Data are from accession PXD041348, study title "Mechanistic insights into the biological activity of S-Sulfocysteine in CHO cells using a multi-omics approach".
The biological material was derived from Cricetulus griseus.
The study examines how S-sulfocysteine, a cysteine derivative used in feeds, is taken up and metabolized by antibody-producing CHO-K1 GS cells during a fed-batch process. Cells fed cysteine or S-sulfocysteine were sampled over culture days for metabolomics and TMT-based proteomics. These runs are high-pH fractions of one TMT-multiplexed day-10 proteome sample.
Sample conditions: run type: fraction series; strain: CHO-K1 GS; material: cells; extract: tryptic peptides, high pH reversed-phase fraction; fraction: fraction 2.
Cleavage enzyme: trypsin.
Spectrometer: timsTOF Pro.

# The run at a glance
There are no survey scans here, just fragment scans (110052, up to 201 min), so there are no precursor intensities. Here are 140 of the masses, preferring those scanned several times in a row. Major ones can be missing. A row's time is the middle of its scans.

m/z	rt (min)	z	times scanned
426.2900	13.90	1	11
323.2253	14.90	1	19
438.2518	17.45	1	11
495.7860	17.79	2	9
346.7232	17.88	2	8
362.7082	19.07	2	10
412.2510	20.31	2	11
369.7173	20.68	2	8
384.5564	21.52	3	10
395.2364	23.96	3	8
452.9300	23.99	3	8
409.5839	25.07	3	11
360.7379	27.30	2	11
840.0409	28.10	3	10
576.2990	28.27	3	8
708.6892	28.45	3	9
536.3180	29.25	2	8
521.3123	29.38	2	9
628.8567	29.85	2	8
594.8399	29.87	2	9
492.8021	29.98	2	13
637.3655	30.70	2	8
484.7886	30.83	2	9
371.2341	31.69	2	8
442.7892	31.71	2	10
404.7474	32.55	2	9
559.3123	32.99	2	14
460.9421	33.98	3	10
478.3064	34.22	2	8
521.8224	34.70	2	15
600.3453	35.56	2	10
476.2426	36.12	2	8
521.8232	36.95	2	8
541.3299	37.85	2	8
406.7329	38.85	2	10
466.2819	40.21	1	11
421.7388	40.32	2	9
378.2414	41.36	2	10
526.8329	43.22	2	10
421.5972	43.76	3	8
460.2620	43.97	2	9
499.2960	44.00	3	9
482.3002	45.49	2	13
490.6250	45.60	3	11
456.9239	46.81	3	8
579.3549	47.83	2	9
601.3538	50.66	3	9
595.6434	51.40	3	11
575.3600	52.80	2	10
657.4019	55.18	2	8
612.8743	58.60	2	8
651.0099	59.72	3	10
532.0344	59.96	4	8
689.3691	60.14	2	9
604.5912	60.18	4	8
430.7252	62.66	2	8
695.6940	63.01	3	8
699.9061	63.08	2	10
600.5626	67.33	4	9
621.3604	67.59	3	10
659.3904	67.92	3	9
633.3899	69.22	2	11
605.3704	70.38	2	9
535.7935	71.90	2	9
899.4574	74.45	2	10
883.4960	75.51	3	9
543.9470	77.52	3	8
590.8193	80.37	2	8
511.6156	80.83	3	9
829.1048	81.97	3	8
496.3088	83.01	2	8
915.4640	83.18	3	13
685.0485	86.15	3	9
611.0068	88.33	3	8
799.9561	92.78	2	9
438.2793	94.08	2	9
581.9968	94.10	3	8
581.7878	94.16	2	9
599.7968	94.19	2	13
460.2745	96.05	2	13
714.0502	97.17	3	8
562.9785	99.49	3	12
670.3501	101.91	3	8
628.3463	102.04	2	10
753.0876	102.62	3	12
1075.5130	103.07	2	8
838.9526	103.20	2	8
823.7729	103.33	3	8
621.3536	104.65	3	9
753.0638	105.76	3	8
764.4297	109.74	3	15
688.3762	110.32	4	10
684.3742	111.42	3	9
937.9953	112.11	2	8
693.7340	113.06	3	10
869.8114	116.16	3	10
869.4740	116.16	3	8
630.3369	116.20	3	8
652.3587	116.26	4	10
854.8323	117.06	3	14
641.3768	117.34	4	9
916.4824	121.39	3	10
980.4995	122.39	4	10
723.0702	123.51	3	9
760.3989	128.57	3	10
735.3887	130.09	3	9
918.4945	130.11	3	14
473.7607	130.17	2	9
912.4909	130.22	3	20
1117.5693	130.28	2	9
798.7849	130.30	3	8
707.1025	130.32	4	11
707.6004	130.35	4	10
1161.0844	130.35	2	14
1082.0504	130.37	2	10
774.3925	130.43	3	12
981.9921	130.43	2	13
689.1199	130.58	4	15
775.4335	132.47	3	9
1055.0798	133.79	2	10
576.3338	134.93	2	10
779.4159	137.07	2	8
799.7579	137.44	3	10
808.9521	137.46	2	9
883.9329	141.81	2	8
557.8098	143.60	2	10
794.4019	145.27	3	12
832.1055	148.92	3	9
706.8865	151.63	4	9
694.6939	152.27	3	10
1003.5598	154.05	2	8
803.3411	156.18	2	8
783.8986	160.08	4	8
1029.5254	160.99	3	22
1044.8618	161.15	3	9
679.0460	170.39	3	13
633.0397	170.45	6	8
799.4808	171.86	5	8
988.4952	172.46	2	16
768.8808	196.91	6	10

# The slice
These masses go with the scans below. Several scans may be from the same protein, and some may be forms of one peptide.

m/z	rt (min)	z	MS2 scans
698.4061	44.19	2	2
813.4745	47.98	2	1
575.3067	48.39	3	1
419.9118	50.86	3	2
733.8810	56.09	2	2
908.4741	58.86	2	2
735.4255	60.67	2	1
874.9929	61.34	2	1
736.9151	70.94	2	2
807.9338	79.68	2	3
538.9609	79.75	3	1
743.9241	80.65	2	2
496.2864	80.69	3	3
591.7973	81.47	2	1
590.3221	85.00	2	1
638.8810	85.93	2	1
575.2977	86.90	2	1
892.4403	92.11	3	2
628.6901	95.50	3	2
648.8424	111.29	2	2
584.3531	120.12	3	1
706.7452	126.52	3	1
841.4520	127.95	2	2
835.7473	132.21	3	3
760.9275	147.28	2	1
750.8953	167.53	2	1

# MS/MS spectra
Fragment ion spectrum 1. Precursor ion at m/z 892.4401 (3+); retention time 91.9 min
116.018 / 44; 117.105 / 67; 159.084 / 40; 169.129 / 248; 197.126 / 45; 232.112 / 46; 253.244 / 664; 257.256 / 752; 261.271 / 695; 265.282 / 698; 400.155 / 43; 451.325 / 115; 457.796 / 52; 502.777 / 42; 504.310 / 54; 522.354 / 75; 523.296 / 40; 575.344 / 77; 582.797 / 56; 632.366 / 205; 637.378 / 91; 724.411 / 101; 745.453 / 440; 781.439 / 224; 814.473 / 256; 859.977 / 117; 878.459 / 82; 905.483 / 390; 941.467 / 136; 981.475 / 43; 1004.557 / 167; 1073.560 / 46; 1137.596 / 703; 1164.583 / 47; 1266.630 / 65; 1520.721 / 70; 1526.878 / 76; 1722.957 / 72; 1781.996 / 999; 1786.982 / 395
Likeliest peptide: (+304.21)-AQAGLC(+57.02)VC(+57.02)ASSEPVC(+57.02)GSDAK(+304.21)
How sure: almost certain
Annotation: y1+ (451.325) | y2+ (522.354) | y3+ (637.378) | y4+ (724.411) | y5+ (781.439) | y6+ (941.467) | y8+ (1137.596) | y9+ (1266.630) | b2+ (504.310) | b3+ (575.344) | b4+ (632.366) | b5+ (745.453) | b6+ (905.483) | b7+ (1004.557) | b8+ (1164.583) | b12-H2O+ (1520.721)

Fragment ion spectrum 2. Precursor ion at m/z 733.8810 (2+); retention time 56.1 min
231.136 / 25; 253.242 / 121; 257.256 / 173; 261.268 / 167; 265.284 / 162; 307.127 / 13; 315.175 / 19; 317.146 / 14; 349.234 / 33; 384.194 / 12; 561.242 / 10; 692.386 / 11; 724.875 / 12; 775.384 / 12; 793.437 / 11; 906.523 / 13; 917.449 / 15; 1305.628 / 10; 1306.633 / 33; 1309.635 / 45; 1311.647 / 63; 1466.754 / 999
Likeliest peptide: (+304.21)-SASAATIC(+57.02)PER
How sure: highly likely
Annotation: y4+ (561.242) | y6+ (775.384) | y8+ (917.449) | b5+ (692.386) | b6+ (793.437) | b7+ (906.523) | y3-NH3+ (384.194) | prec-H2O++ (724.875) | prec+ (1466.754)

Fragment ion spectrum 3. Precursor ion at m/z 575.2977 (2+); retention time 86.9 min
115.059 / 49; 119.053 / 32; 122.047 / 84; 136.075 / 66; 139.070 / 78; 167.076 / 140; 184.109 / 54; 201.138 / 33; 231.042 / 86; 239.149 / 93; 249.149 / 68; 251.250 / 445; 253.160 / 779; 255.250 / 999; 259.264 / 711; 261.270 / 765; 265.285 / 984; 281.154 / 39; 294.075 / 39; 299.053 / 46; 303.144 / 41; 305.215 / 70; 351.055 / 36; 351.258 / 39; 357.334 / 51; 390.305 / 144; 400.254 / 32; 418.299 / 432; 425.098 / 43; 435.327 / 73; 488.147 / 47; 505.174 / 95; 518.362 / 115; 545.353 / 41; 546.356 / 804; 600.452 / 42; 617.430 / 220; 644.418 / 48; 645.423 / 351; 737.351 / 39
Likeliest peptide: (+304.21)-IQVPNC(+57.02)D
How sure: highly likely
Annotation: y2+ (294.075) | y4+ (505.174) | b1+ (418.299) | b2+ (546.356) | b3+ (645.423) | y4-NH3+ (488.147) | a1+ (390.305) | a2+ (518.362) | a3+ (617.430) | whole tag (305.215)

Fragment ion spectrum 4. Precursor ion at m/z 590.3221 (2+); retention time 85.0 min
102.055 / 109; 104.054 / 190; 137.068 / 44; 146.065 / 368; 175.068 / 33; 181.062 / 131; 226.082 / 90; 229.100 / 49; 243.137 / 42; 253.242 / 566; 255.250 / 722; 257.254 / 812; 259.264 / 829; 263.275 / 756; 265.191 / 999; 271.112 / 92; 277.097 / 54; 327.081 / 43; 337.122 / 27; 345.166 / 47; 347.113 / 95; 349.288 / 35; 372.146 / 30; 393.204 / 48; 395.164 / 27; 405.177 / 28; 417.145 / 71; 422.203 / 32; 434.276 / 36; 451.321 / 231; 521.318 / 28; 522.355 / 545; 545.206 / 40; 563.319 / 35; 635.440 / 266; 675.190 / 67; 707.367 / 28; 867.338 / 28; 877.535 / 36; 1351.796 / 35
Likeliest peptide: (+42.01)-MENQLAK(+304.21)
How sure: almost certain
Annotation: y1+ (451.321) | y2+ (522.355) | y3+ (635.440) | y5+ (877.535) | b3+ (417.145) | b4+ (545.206) | a1+ (146.065) | Imm-E (102.055) | Imm-M (104.054)

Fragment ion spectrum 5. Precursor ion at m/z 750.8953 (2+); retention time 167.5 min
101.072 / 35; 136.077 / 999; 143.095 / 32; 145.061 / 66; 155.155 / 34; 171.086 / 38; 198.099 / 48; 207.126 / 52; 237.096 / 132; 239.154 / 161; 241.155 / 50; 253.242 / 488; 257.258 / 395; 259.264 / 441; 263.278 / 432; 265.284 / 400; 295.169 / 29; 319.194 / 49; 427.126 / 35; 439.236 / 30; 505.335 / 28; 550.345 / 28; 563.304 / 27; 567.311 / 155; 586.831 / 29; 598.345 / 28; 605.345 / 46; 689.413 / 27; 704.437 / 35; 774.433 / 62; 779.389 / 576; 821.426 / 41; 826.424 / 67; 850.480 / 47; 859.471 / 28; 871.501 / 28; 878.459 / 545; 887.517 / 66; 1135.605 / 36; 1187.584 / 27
Likeliest peptide: (+304.21)-DFPDVLSGAYI
How sure: highly likely
Annotation: y2+ (295.169) | b2+ (567.311) | b4+ (779.389) | b5+ (878.459) | b8+ (1135.605) | Imm-Y (136.077)

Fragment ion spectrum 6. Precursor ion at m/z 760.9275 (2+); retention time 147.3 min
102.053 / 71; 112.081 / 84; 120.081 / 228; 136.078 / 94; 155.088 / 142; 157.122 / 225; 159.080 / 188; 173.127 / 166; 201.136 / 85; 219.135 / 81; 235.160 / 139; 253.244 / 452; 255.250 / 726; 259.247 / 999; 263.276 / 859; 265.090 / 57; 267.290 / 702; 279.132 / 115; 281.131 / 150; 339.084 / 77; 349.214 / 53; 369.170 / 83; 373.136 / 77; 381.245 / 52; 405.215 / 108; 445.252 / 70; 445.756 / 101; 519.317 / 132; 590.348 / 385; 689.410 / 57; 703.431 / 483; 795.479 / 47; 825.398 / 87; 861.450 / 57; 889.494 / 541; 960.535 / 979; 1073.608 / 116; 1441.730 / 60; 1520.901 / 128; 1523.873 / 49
Likeliest peptide: (+304.21)-VDALGEALQTTV
How sure: almost certain
Annotation: y2+ (219.135) | b2+ (519.317) | b3+ (590.348) | b4+ (703.431) | b6+ (889.494) | b7+ (960.535) | b8+ (1073.608)

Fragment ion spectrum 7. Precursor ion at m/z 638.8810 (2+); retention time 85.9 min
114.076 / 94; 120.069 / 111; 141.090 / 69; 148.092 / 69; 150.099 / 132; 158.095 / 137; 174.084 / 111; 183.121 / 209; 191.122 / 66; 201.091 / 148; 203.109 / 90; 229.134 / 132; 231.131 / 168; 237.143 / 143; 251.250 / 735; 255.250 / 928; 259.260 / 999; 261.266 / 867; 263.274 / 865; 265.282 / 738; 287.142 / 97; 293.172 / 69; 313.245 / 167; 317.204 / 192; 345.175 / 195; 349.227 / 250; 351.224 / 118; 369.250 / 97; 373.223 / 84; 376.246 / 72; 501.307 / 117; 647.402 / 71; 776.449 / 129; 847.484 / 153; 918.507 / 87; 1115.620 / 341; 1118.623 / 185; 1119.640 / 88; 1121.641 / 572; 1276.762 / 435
Likeliest peptide: (+304.21)-ALSAEAALAR
How sure: highly likely
Annotation: y5+ (501.307) | b1+ (376.246) | b4+ (647.402) | b5+ (776.449) | b6+ (847.484) | b7+ (918.507) | y1-NH3+ (158.095) | y2-NH3+ (229.134)

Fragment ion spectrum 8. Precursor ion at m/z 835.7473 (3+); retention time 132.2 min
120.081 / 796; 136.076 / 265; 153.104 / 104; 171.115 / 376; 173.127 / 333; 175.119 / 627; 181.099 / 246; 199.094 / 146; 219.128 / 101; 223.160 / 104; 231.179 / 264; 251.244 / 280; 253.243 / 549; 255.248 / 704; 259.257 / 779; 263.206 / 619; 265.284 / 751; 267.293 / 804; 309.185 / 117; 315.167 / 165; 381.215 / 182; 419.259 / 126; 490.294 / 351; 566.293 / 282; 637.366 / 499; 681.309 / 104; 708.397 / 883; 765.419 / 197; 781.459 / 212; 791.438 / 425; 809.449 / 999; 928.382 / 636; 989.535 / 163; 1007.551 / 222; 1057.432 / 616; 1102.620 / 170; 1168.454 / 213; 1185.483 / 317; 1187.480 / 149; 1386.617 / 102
Likeliest peptide: (+304.21)-NAFATPTISLQESC(+57.02)DYLDR
How sure: almost certain
Annotation: y1+ (175.119) | y4+ (566.293) | y7+ (928.382) | y8+ (1057.432) | y9+ (1185.483) | b1+ (419.259) | b2+ (490.294) | b3+ (637.366) | b4+ (708.397) | b5+ (809.449) | b7+ (1007.551) | y9-NH3+ (1168.454) | b5-H2O+ (791.438) | b7-H2O+ (989.535) | b8-H2O+ (1102.620) | Imm-F (120.081) | Imm-Y (136.076)

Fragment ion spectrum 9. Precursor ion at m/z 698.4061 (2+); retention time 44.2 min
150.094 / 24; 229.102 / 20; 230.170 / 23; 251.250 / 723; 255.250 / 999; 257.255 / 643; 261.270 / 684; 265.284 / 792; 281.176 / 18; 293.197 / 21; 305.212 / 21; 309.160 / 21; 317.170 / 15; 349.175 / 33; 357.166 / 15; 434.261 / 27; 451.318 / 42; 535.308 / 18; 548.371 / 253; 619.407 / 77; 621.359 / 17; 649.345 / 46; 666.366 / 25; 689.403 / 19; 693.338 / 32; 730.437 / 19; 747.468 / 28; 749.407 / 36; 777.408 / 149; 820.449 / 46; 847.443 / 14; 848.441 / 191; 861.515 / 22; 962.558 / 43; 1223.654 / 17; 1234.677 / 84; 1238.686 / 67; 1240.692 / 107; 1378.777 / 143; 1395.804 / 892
Likeliest peptide: (+304.21)-ETNQAPK(+304.21)
How sure: highly likely
Annotation: y1+ (451.318) | y2+ (548.371) | y3+ (619.407) | y4+ (747.468) | y5+ (861.515) | y6+ (962.558) | b1+ (434.261) | b2+ (535.308) | b3+ (649.345) | b4+ (777.408) | b5+ (848.441) | y4-NH3+ (730.437) | a3+ (621.359) | a4+ (749.407) | a5+ (820.449) | prec-H2O++ (689.403) | prec+ (1395.804) | whole tag (305.212)

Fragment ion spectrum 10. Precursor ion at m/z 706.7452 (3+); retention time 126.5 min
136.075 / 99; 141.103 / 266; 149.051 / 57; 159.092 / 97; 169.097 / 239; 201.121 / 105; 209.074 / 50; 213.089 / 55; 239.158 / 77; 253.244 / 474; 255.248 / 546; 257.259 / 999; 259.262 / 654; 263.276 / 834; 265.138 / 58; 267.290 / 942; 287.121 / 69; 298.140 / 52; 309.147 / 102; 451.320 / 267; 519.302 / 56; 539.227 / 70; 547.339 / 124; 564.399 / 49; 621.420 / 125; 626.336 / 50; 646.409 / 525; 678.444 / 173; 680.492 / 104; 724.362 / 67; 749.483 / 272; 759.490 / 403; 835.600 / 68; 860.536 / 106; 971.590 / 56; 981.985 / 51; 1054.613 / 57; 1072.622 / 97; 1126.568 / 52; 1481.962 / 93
Likeliest peptide: (+304.21)-IEVIPDTPAEAGGLK(+304.21)
How sure: almost certain
Annotation: y1+ (451.320) | y2+ (564.399) | y3+ (621.420) | y4+ (678.444) | y5+ (749.483) | b2+ (547.339) | b3+ (646.409) | b4+ (759.490) | b7+ (1072.622) | b7-H2O+ (1054.613) | internal PAE (298.140)

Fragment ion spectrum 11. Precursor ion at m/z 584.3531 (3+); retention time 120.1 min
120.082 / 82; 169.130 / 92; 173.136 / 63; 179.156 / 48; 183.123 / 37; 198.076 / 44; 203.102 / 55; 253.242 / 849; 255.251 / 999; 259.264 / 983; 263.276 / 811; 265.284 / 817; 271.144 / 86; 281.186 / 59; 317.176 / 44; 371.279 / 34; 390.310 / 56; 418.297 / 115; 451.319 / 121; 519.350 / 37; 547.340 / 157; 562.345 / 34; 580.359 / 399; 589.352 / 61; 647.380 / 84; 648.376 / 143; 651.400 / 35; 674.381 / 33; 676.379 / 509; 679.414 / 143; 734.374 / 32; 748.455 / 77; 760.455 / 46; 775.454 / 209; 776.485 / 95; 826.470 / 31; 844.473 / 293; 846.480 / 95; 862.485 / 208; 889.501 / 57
Likeliest peptide: (+304.21)-IEEVSLPVEK(+304.21)
How sure: almost certain
Annotation: y1+ (451.319) | y2+ (580.359) | y4+ (776.485) | b1+ (418.297) | b2+ (547.340) | b3+ (676.379) | b4+ (775.454) | b5+ (862.485) | y2-H2O+ (562.345) | b5-H2O+ (844.473) | a1+ (390.310) | a2+ (519.350) | a3+ (648.376)

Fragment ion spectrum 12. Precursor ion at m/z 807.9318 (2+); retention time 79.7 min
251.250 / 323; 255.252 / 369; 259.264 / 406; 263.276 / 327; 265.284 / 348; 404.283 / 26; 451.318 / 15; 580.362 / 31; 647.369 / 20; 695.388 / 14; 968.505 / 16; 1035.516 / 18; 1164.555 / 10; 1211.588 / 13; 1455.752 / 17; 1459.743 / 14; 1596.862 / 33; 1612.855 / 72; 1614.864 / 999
Likeliest peptide: (+304.21)-VAGDC(+57.02)LDEK(+304.21)
How sure: highly likely
Annotation: y1+ (451.318) | y2+ (580.362) | y3+ (695.388) | y5+ (968.505) | y8+ (1211.588) | b1+ (404.283) | b4+ (647.369) | b7+ (1035.516) | b8+ (1164.555) | prec+ (1614.864)

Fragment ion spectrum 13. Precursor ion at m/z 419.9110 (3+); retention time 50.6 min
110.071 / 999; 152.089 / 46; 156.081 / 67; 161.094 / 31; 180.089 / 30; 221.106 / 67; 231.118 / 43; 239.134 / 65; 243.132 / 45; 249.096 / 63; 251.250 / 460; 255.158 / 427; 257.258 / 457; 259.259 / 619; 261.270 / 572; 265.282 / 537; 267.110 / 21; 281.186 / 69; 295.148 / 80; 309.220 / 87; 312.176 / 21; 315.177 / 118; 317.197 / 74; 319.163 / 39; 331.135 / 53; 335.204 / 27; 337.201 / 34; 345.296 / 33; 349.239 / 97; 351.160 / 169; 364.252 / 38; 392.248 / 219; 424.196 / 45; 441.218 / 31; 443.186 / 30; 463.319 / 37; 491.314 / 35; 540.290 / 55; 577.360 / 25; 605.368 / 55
Likeliest peptide: (+304.21)-SVNIVEHR
How sure: almost certain
Annotation: y2+ (312.176) | y3+ (441.218) | y4+ (540.290) | b1+ (392.248) | b2+ (491.314) | b3+ (605.368) | y2-NH3+ (295.148) | y3-NH3+ (424.196) | a1+ (364.252) | a2+ (463.319) | a3+ (577.360) | Imm-H (110.071)

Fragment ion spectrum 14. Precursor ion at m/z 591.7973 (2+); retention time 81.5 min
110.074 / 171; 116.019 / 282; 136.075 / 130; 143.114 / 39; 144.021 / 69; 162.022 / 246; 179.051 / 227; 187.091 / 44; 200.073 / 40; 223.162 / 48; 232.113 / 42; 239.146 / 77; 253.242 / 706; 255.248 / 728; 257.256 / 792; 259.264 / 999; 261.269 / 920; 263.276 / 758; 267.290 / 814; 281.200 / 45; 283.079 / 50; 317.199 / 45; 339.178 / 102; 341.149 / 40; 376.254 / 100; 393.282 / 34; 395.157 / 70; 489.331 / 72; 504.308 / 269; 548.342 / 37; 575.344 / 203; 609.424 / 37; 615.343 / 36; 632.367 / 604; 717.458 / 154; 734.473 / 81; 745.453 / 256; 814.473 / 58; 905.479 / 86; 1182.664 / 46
Against scan 1, the neutral mass is about 1492.72 Da lighter. Shared peaks include scan 1's b2+, b3+, b4+, b5+ and b6+.
Likeliest peptide: (+304.21)-AQAGLC(+57.02)VC(+57.02)
How sure: almost certain
Annotation: y1+ (179.051) | b1+ (376.254) | b2+ (504.308) | b3+ (575.344) | b4+ (632.367) | b5+ (745.453) | b6+ (905.479) | b4-NH3+ (615.343) | a5+ (717.458)

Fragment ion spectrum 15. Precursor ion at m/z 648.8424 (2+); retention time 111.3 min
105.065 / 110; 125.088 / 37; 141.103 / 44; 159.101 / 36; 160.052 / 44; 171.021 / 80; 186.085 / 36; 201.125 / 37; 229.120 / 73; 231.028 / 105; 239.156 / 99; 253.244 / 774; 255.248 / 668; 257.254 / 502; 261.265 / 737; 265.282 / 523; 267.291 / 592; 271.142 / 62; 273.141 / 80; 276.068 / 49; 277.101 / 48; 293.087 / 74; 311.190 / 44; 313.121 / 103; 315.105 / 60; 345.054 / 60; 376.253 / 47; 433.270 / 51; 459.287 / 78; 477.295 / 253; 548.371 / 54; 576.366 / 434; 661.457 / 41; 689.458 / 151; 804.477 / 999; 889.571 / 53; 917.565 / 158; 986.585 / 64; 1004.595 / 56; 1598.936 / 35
Likeliest peptide: (+304.21)-ATVLDLSC(+57.02)N
How sure: almost certain
Annotation: y2+ (293.087) | b1+ (376.253) | b2+ (477.295) | b3+ (576.366) | b4+ (689.458) | b5+ (804.477) | b6+ (917.565) | b7+ (1004.595) | y2-NH3+ (276.068) | b2-H2O+ (459.287) | b7-H2O+ (986.585) | a3+ (548.371) | a4+ (661.457) | a6+ (889.571)

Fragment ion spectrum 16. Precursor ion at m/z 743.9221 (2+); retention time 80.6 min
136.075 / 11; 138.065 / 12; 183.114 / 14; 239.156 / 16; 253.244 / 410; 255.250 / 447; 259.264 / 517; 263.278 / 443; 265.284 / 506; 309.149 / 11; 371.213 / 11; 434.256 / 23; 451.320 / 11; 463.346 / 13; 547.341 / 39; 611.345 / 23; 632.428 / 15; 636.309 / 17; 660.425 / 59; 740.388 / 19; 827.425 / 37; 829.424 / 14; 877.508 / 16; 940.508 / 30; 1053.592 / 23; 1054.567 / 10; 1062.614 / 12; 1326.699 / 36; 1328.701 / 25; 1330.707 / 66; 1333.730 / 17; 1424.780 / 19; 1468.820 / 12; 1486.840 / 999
Likeliest peptide: (+304.21)-EIISEC(+57.02)K(+304.21)
How sure: highly likely
Annotation: y1+ (451.320) | y2+ (611.345) | y3+ (740.388) | y4+ (827.425) | y5+ (940.508) | y6+ (1053.592) | b1+ (434.256) | b2+ (547.341) | b3+ (660.425) | a3+ (632.428) | prec+ (1486.840)

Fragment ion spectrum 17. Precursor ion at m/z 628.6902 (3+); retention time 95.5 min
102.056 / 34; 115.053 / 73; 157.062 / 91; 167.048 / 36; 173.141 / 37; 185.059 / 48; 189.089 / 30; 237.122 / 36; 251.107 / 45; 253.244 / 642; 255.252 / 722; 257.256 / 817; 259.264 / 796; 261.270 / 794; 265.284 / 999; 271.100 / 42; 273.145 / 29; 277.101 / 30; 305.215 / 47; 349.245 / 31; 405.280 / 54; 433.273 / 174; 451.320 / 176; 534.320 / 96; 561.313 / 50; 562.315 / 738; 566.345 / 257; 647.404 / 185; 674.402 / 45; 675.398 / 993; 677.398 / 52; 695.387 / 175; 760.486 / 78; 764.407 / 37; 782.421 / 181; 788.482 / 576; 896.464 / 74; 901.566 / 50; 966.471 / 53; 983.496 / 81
Likeliest peptide: (+304.21)-QELILSNSEDK(+304.21)
How sure: almost certain
Annotation: y1+ (451.320) | y2+ (566.345) | y3+ (695.387) | y4+ (782.421) | y5+ (896.464) | y6+ (983.496) | b1+ (433.273) | b2+ (562.315) | b3+ (675.398) | b4+ (788.482) | b5+ (901.566) | y4-H2O+ (764.407) | y6-NH3+ (966.471) | a1+ (405.280) | a2+ (534.320) | a3+ (647.404) | a4+ (760.486) | Imm-E (102.056) | whole tag (305.215)

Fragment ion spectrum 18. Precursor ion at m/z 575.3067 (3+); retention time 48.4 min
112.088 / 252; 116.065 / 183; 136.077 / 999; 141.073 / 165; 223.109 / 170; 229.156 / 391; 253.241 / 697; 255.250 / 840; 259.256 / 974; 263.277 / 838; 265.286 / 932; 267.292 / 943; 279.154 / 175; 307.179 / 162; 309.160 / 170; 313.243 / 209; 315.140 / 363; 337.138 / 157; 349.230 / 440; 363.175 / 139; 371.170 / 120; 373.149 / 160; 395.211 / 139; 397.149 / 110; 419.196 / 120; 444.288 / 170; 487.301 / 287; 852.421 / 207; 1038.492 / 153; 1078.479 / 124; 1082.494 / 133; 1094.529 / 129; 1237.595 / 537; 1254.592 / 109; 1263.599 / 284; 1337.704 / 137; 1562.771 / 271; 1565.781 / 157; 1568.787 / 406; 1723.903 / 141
Likeliest peptide: (+304.21)-RPQGESYDQAIR
How sure: highly likely
Annotation: y4+ (487.301) | y7+ (852.421) | y9+ (1038.492) | y11+ (1263.599) | b8+ (1237.595) | prec+ (1723.903) | Imm-R-NH3 (112.088) | Imm-Y (136.077)

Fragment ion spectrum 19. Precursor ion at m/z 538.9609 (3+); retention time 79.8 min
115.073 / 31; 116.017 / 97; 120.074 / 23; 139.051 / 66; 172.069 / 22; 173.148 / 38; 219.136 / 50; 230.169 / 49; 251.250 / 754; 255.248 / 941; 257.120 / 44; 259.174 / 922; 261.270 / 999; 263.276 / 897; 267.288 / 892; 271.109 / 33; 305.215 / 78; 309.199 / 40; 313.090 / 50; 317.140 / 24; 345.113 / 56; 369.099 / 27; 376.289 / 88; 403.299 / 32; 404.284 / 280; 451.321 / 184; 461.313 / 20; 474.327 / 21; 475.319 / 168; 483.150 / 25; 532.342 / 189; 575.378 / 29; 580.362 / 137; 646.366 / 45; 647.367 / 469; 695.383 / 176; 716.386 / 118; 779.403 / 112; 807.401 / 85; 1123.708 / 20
Same neutral mass as scan 12, in a different charge state and at about the same time. Recurring here: scan 12's b1+, b4+, y1+, y2+ and y3+.
Likeliest peptide: (+304.21)-VAGDC(+57.02)LDEK(+304.21)
How sure: almost certain
Annotation: y1+ (451.321) | y2+ (580.362) | y3+ (695.383) | b1+ (404.284) | b2+ (475.319) | b3+ (532.342) | b4+ (647.367) | b5+ (807.401) | a1+ (376.289) | a5+ (779.403) | whole tag (305.215)

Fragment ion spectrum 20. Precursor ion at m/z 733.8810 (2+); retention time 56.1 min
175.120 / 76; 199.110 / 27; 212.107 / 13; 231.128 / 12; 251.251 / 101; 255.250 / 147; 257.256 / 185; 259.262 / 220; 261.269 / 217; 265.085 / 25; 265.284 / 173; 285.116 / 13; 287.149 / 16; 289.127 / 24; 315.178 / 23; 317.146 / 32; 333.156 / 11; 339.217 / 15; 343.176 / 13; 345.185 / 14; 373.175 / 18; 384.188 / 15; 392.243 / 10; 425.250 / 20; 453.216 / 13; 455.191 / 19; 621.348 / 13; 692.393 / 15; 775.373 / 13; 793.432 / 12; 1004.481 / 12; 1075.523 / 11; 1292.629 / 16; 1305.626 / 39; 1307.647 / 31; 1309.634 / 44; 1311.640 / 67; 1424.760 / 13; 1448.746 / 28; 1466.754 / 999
The same precursor as scan 2 and at about the same time. Shared peaks include that scan's b5+, b6+ and y6+.
Likeliest peptide: (+304.21)-SASAATIC(+57.02)PER
How sure: highly likely
Annotation: y1+ (175.120) | y6+ (775.373) | y9+ (1004.481) | y10+ (1075.523) | b1+ (392.243) | b4+ (621.348) | b5+ (692.393) | b6+ (793.432) | b10+ (1292.629) | y3-NH3+ (384.188) | prec+ (1466.754)

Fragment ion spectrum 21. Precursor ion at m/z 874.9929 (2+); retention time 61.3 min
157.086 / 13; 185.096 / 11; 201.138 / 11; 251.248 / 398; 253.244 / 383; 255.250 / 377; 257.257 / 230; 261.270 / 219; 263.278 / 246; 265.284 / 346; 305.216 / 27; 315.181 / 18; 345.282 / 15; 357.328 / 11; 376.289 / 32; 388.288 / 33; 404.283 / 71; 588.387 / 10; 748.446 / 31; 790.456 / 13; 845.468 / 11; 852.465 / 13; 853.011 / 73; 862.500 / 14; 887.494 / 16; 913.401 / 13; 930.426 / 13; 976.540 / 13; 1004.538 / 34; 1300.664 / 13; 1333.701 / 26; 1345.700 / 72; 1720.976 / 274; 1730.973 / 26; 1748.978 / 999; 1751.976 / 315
Likeliest peptide: no peptide assigned

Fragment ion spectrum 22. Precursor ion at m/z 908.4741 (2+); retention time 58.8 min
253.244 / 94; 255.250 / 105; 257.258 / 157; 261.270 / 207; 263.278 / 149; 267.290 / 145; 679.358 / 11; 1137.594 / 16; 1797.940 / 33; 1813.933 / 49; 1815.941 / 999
Likeliest peptide: (+304.21)-ASSEPVC(+57.02)GSDAK(+304.21)
How sure: about even
Annotation: y8+ (1137.594) | b4+ (679.358) | prec+ (1815.941)

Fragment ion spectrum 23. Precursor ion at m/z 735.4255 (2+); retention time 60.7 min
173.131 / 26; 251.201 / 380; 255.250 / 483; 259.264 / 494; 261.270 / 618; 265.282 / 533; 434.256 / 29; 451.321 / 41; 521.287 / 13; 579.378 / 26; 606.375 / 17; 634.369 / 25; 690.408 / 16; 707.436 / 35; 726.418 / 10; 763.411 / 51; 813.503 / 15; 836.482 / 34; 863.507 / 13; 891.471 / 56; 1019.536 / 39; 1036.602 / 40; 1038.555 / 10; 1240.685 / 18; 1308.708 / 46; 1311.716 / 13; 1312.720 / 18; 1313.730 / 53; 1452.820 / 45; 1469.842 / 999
Likeliest peptide: (+304.21)-ESLEQQK(+304.21)
How sure: highly likely
Annotation: y1+ (451.321) | y2+ (579.378) | y3+ (707.436) | y4+ (836.482) | y6+ (1036.602) | b1+ (434.256) | b2+ (521.287) | b3+ (634.369) | b4+ (763.411) | b5+ (891.471) | b6+ (1019.536) | y3-NH3+ (690.408) | a3+ (606.375) | prec-H2O++ (726.418) | prec+ (1469.842)

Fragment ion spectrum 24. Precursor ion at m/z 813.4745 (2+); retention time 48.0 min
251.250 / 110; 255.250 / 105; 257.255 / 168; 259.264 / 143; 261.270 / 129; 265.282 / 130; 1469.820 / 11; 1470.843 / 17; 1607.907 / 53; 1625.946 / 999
Likeliest peptide: (+304.21)-ESLEQQK(+304.21)R
How sure: about even
Annotation: prec+ (1625.946)

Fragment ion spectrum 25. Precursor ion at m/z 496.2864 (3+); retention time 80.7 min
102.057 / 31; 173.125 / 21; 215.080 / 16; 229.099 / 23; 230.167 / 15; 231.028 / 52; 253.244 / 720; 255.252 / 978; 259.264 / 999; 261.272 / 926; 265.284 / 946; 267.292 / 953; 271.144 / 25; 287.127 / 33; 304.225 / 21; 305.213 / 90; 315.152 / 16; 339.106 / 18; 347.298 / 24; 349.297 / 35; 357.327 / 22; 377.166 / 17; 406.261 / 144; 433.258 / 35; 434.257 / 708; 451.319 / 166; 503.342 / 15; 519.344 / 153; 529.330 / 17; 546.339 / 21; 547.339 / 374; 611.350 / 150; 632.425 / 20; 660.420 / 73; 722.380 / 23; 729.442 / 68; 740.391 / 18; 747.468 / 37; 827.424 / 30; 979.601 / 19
Same neutral mass as scan 16, at another charge and at about the same time. Recurring here: scan 16's b1+, b2+, b3+, y1+, y2+, y3+ and y4+.
Likeliest peptide: (+304.21)-EIISEC(+57.02)K(+304.21)
How sure: almost certain
Annotation: y1+ (451.319) | y2+ (611.350) | y3+ (740.391) | y4+ (827.424) | b1+ (434.257) | b2+ (547.339) | b3+ (660.420) | y3-H2O+ (722.380) | b2-H2O+ (529.330) | b4-H2O+ (729.442) | a1+ (406.261) | a2+ (519.344) | a3+ (632.425) | whole tag (305.213)

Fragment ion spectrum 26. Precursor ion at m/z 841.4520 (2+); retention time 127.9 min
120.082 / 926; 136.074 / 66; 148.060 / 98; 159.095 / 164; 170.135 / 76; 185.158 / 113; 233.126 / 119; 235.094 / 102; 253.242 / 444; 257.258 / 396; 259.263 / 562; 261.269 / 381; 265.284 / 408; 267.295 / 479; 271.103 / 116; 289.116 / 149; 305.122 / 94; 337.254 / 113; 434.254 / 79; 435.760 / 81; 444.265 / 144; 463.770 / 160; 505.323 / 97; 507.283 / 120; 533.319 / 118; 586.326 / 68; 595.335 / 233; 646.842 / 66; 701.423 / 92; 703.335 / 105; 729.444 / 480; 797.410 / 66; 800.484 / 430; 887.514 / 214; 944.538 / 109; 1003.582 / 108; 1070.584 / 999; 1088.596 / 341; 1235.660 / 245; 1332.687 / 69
Likeliest peptide: (+304.21)-EVPVASGSGFIVSE
How sure: almost certain
Annotation: y1+ (148.060) | y2+ (235.094) | b1+ (434.254) | b2+ (533.319) | b4+ (729.444) | b5+ (800.484) | b6+ (887.514) | b7+ (944.538) | b9+ (1088.596) | b10+ (1235.660) | b9-H2O+ (1070.584) | a2+ (505.323) | internal SGSG (289.116) | Imm-F (120.082)

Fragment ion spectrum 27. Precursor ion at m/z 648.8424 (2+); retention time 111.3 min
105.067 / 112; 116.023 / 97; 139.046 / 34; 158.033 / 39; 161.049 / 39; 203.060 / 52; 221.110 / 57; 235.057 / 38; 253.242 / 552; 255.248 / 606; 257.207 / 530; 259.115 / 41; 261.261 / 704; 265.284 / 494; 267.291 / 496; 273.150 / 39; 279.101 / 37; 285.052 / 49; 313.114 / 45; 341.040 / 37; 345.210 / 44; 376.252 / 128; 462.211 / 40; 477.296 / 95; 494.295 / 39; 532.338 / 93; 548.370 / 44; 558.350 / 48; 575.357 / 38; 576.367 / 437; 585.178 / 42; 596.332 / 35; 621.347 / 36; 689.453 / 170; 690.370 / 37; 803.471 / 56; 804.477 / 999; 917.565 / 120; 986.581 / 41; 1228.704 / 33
Same precursor as scan 15 and at about the same time. Shared peaks include that scan's b1+, b2+, b3+, b4+, b5+ and b6+.
Likeliest peptide: (+304.21)-ATVLDLSC(+57.02)N
How sure: almost certain
Annotation: b1+ (376.252) | b2+ (477.296) | b3+ (576.367) | b4+ (689.453) | b5+ (804.477) | b6+ (917.565) | b3-H2O+ (558.350) | b7-H2O+ (986.581) | a3+ (548.370)

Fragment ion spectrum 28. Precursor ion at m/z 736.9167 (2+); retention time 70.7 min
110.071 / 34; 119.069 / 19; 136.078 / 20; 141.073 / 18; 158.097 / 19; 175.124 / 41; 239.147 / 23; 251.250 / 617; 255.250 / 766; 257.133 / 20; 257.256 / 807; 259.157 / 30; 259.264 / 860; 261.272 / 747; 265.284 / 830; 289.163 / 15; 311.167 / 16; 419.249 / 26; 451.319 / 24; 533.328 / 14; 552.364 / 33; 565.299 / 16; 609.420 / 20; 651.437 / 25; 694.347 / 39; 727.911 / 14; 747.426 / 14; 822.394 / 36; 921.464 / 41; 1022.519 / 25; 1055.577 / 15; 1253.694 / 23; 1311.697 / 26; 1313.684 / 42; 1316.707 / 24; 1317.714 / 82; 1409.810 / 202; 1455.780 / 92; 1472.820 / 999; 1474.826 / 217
Likeliest peptide: (+304.21)-MEEQVTK(+304.21)
How sure: highly likely
Annotation: y1+ (451.319) | y2+ (552.364) | y3+ (651.437) | b2+ (565.299) | b3+ (694.347) | b4+ (822.394) | b5+ (921.464) | b6+ (1022.519) | prec-H2O++ (727.911) | prec+ (1472.820)

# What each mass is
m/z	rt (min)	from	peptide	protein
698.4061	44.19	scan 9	(+304.21)-ETNQAPK(+304.21)	Leucine-rich repeat-containing protein 59 (A0A061I360)
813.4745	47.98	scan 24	(+304.21)-ESLEQQK(+304.21)R (uncertain)	Copa, if the peptide is right
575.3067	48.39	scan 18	(+304.21)-RPQGESYDQAIR	Supt6h
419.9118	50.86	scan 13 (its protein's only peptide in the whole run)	(+304.21)-SVNIVEHR	Tefm (rests on one peptide)
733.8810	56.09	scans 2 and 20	(+304.21)-SASAATIC(+57.02)PER	Htra1
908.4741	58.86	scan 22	(+304.21)-ASSEPVC(+57.02)GSDAK(+304.21) (uncertain)	Htra1, if the peptide is right
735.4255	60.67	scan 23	(+304.21)-ESLEQQK(+304.21)	Copa
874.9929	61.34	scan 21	unassigned	-
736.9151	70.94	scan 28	(+304.21)-MEEQVTK(+304.21)	Protein cappuccino (G3GWD0)
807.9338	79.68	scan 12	(+304.21)-VAGDC(+57.02)LDEK(+304.21)	Leucine-rich repeat-containing protein 59 (A0A061I360)
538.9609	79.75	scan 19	(+304.21)-VAGDC(+57.02)LDEK(+304.21)	Leucine-rich repeat-containing protein 59 (A0A061I360)
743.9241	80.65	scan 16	(+304.21)-EIISEC(+57.02)K(+304.21)	Ubiquitin-associated and SH3 domain-containing protein B (A0A8C2MYV9)
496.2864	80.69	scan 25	(+304.21)-EIISEC(+57.02)K(+304.21)	Ubiquitin-associated and SH3 domain-containing protein B (A0A8C2MYV9)
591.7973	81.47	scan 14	(+304.21)-AQAGLC(+57.02)VC(+57.02)	Htra1
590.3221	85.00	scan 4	(+42.01)-MENQLAK(+304.21)	Leucine-rich repeat-containing protein 59 (A0A061I360)
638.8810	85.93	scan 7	(+304.21)-ALSAEAALAR	Prmt3
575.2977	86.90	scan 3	(+304.21)-IQVPNC(+57.02)D	Copa
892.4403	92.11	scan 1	(+304.21)-AQAGLC(+57.02)VC(+57.02)ASSEPVC(+57.02)GSDAK(+304.21)	Htra1
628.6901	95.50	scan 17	(+304.21)-QELILSNSEDK(+304.21)	Copa
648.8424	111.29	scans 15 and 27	(+304.21)-ATVLDLSC(+57.02)N	Leucine-rich repeat-containing protein 59 (A0A061I360)
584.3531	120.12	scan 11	(+304.21)-IEEVSLPVEK(+304.21)	Prmt3
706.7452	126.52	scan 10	(+304.21)-IEVIPDTPAEAGGLK(+304.21)	Htra1
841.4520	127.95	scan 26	(+304.21)-EVPVASGSGFIVSE	Htra1
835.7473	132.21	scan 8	(+304.21)-NAFATPTISLQESC(+57.02)DYLDR	Supt6h
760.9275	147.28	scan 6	(+304.21)-VDALGEALQTTV	Ubiquitin-associated and SH3 domain-containing protein B (A0A8C2MYV9)
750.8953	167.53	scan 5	(+304.21)-DFPDVLSGAYI	Htra1

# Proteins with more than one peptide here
- Scans 1, 2, 5, 10, 14, 20 and 26: 6 peptides of Serine protease HTRA1 (Htra1, A0A8C2MY60). These scans cover residues 30-40, 105-124, 198-211 and 404-429 of its 480 residues. Scan 22 may belong here too.
- Scans 3, 17 and 23: 3 peptides of Coatomer subunit alpha (Copa, G3H7Y0). These scans cover residues 261-271, 448-454 and 1076-1082 of its 1224 residues. Scan 24 may belong here too.
- Scans 4, 9, 12, 15, 19 and 27: 4 peptides of Leucine-rich repeat-containing protein 59 (H671_7g18386, A0A061I360). These scans cover residues 71-77, 127-135, 213-221 and 306-312 of its 393 residues.
- Scans 6, 16 and 25: 2 peptides of Ubiquitin-associated and SH3 domain-containing protein B (A0A8C2MYV9). These scans cover residues 129-140 and 548-554 of its 638 residues.
- Scans 7 and 11: 2 peptides of Protein arginine N-methyltransferase 3 (Prmt3, A0A8C2QFL4). These scans cover residues 165-174 and 308-317 of its 526 residues.
- Scans 8 and 18: 2 peptides of Transcription elongation factor SPT6 (Supt6h, G3IGH6). These scans cover residues 322-340 and 1177-1188 of its 1725 residues.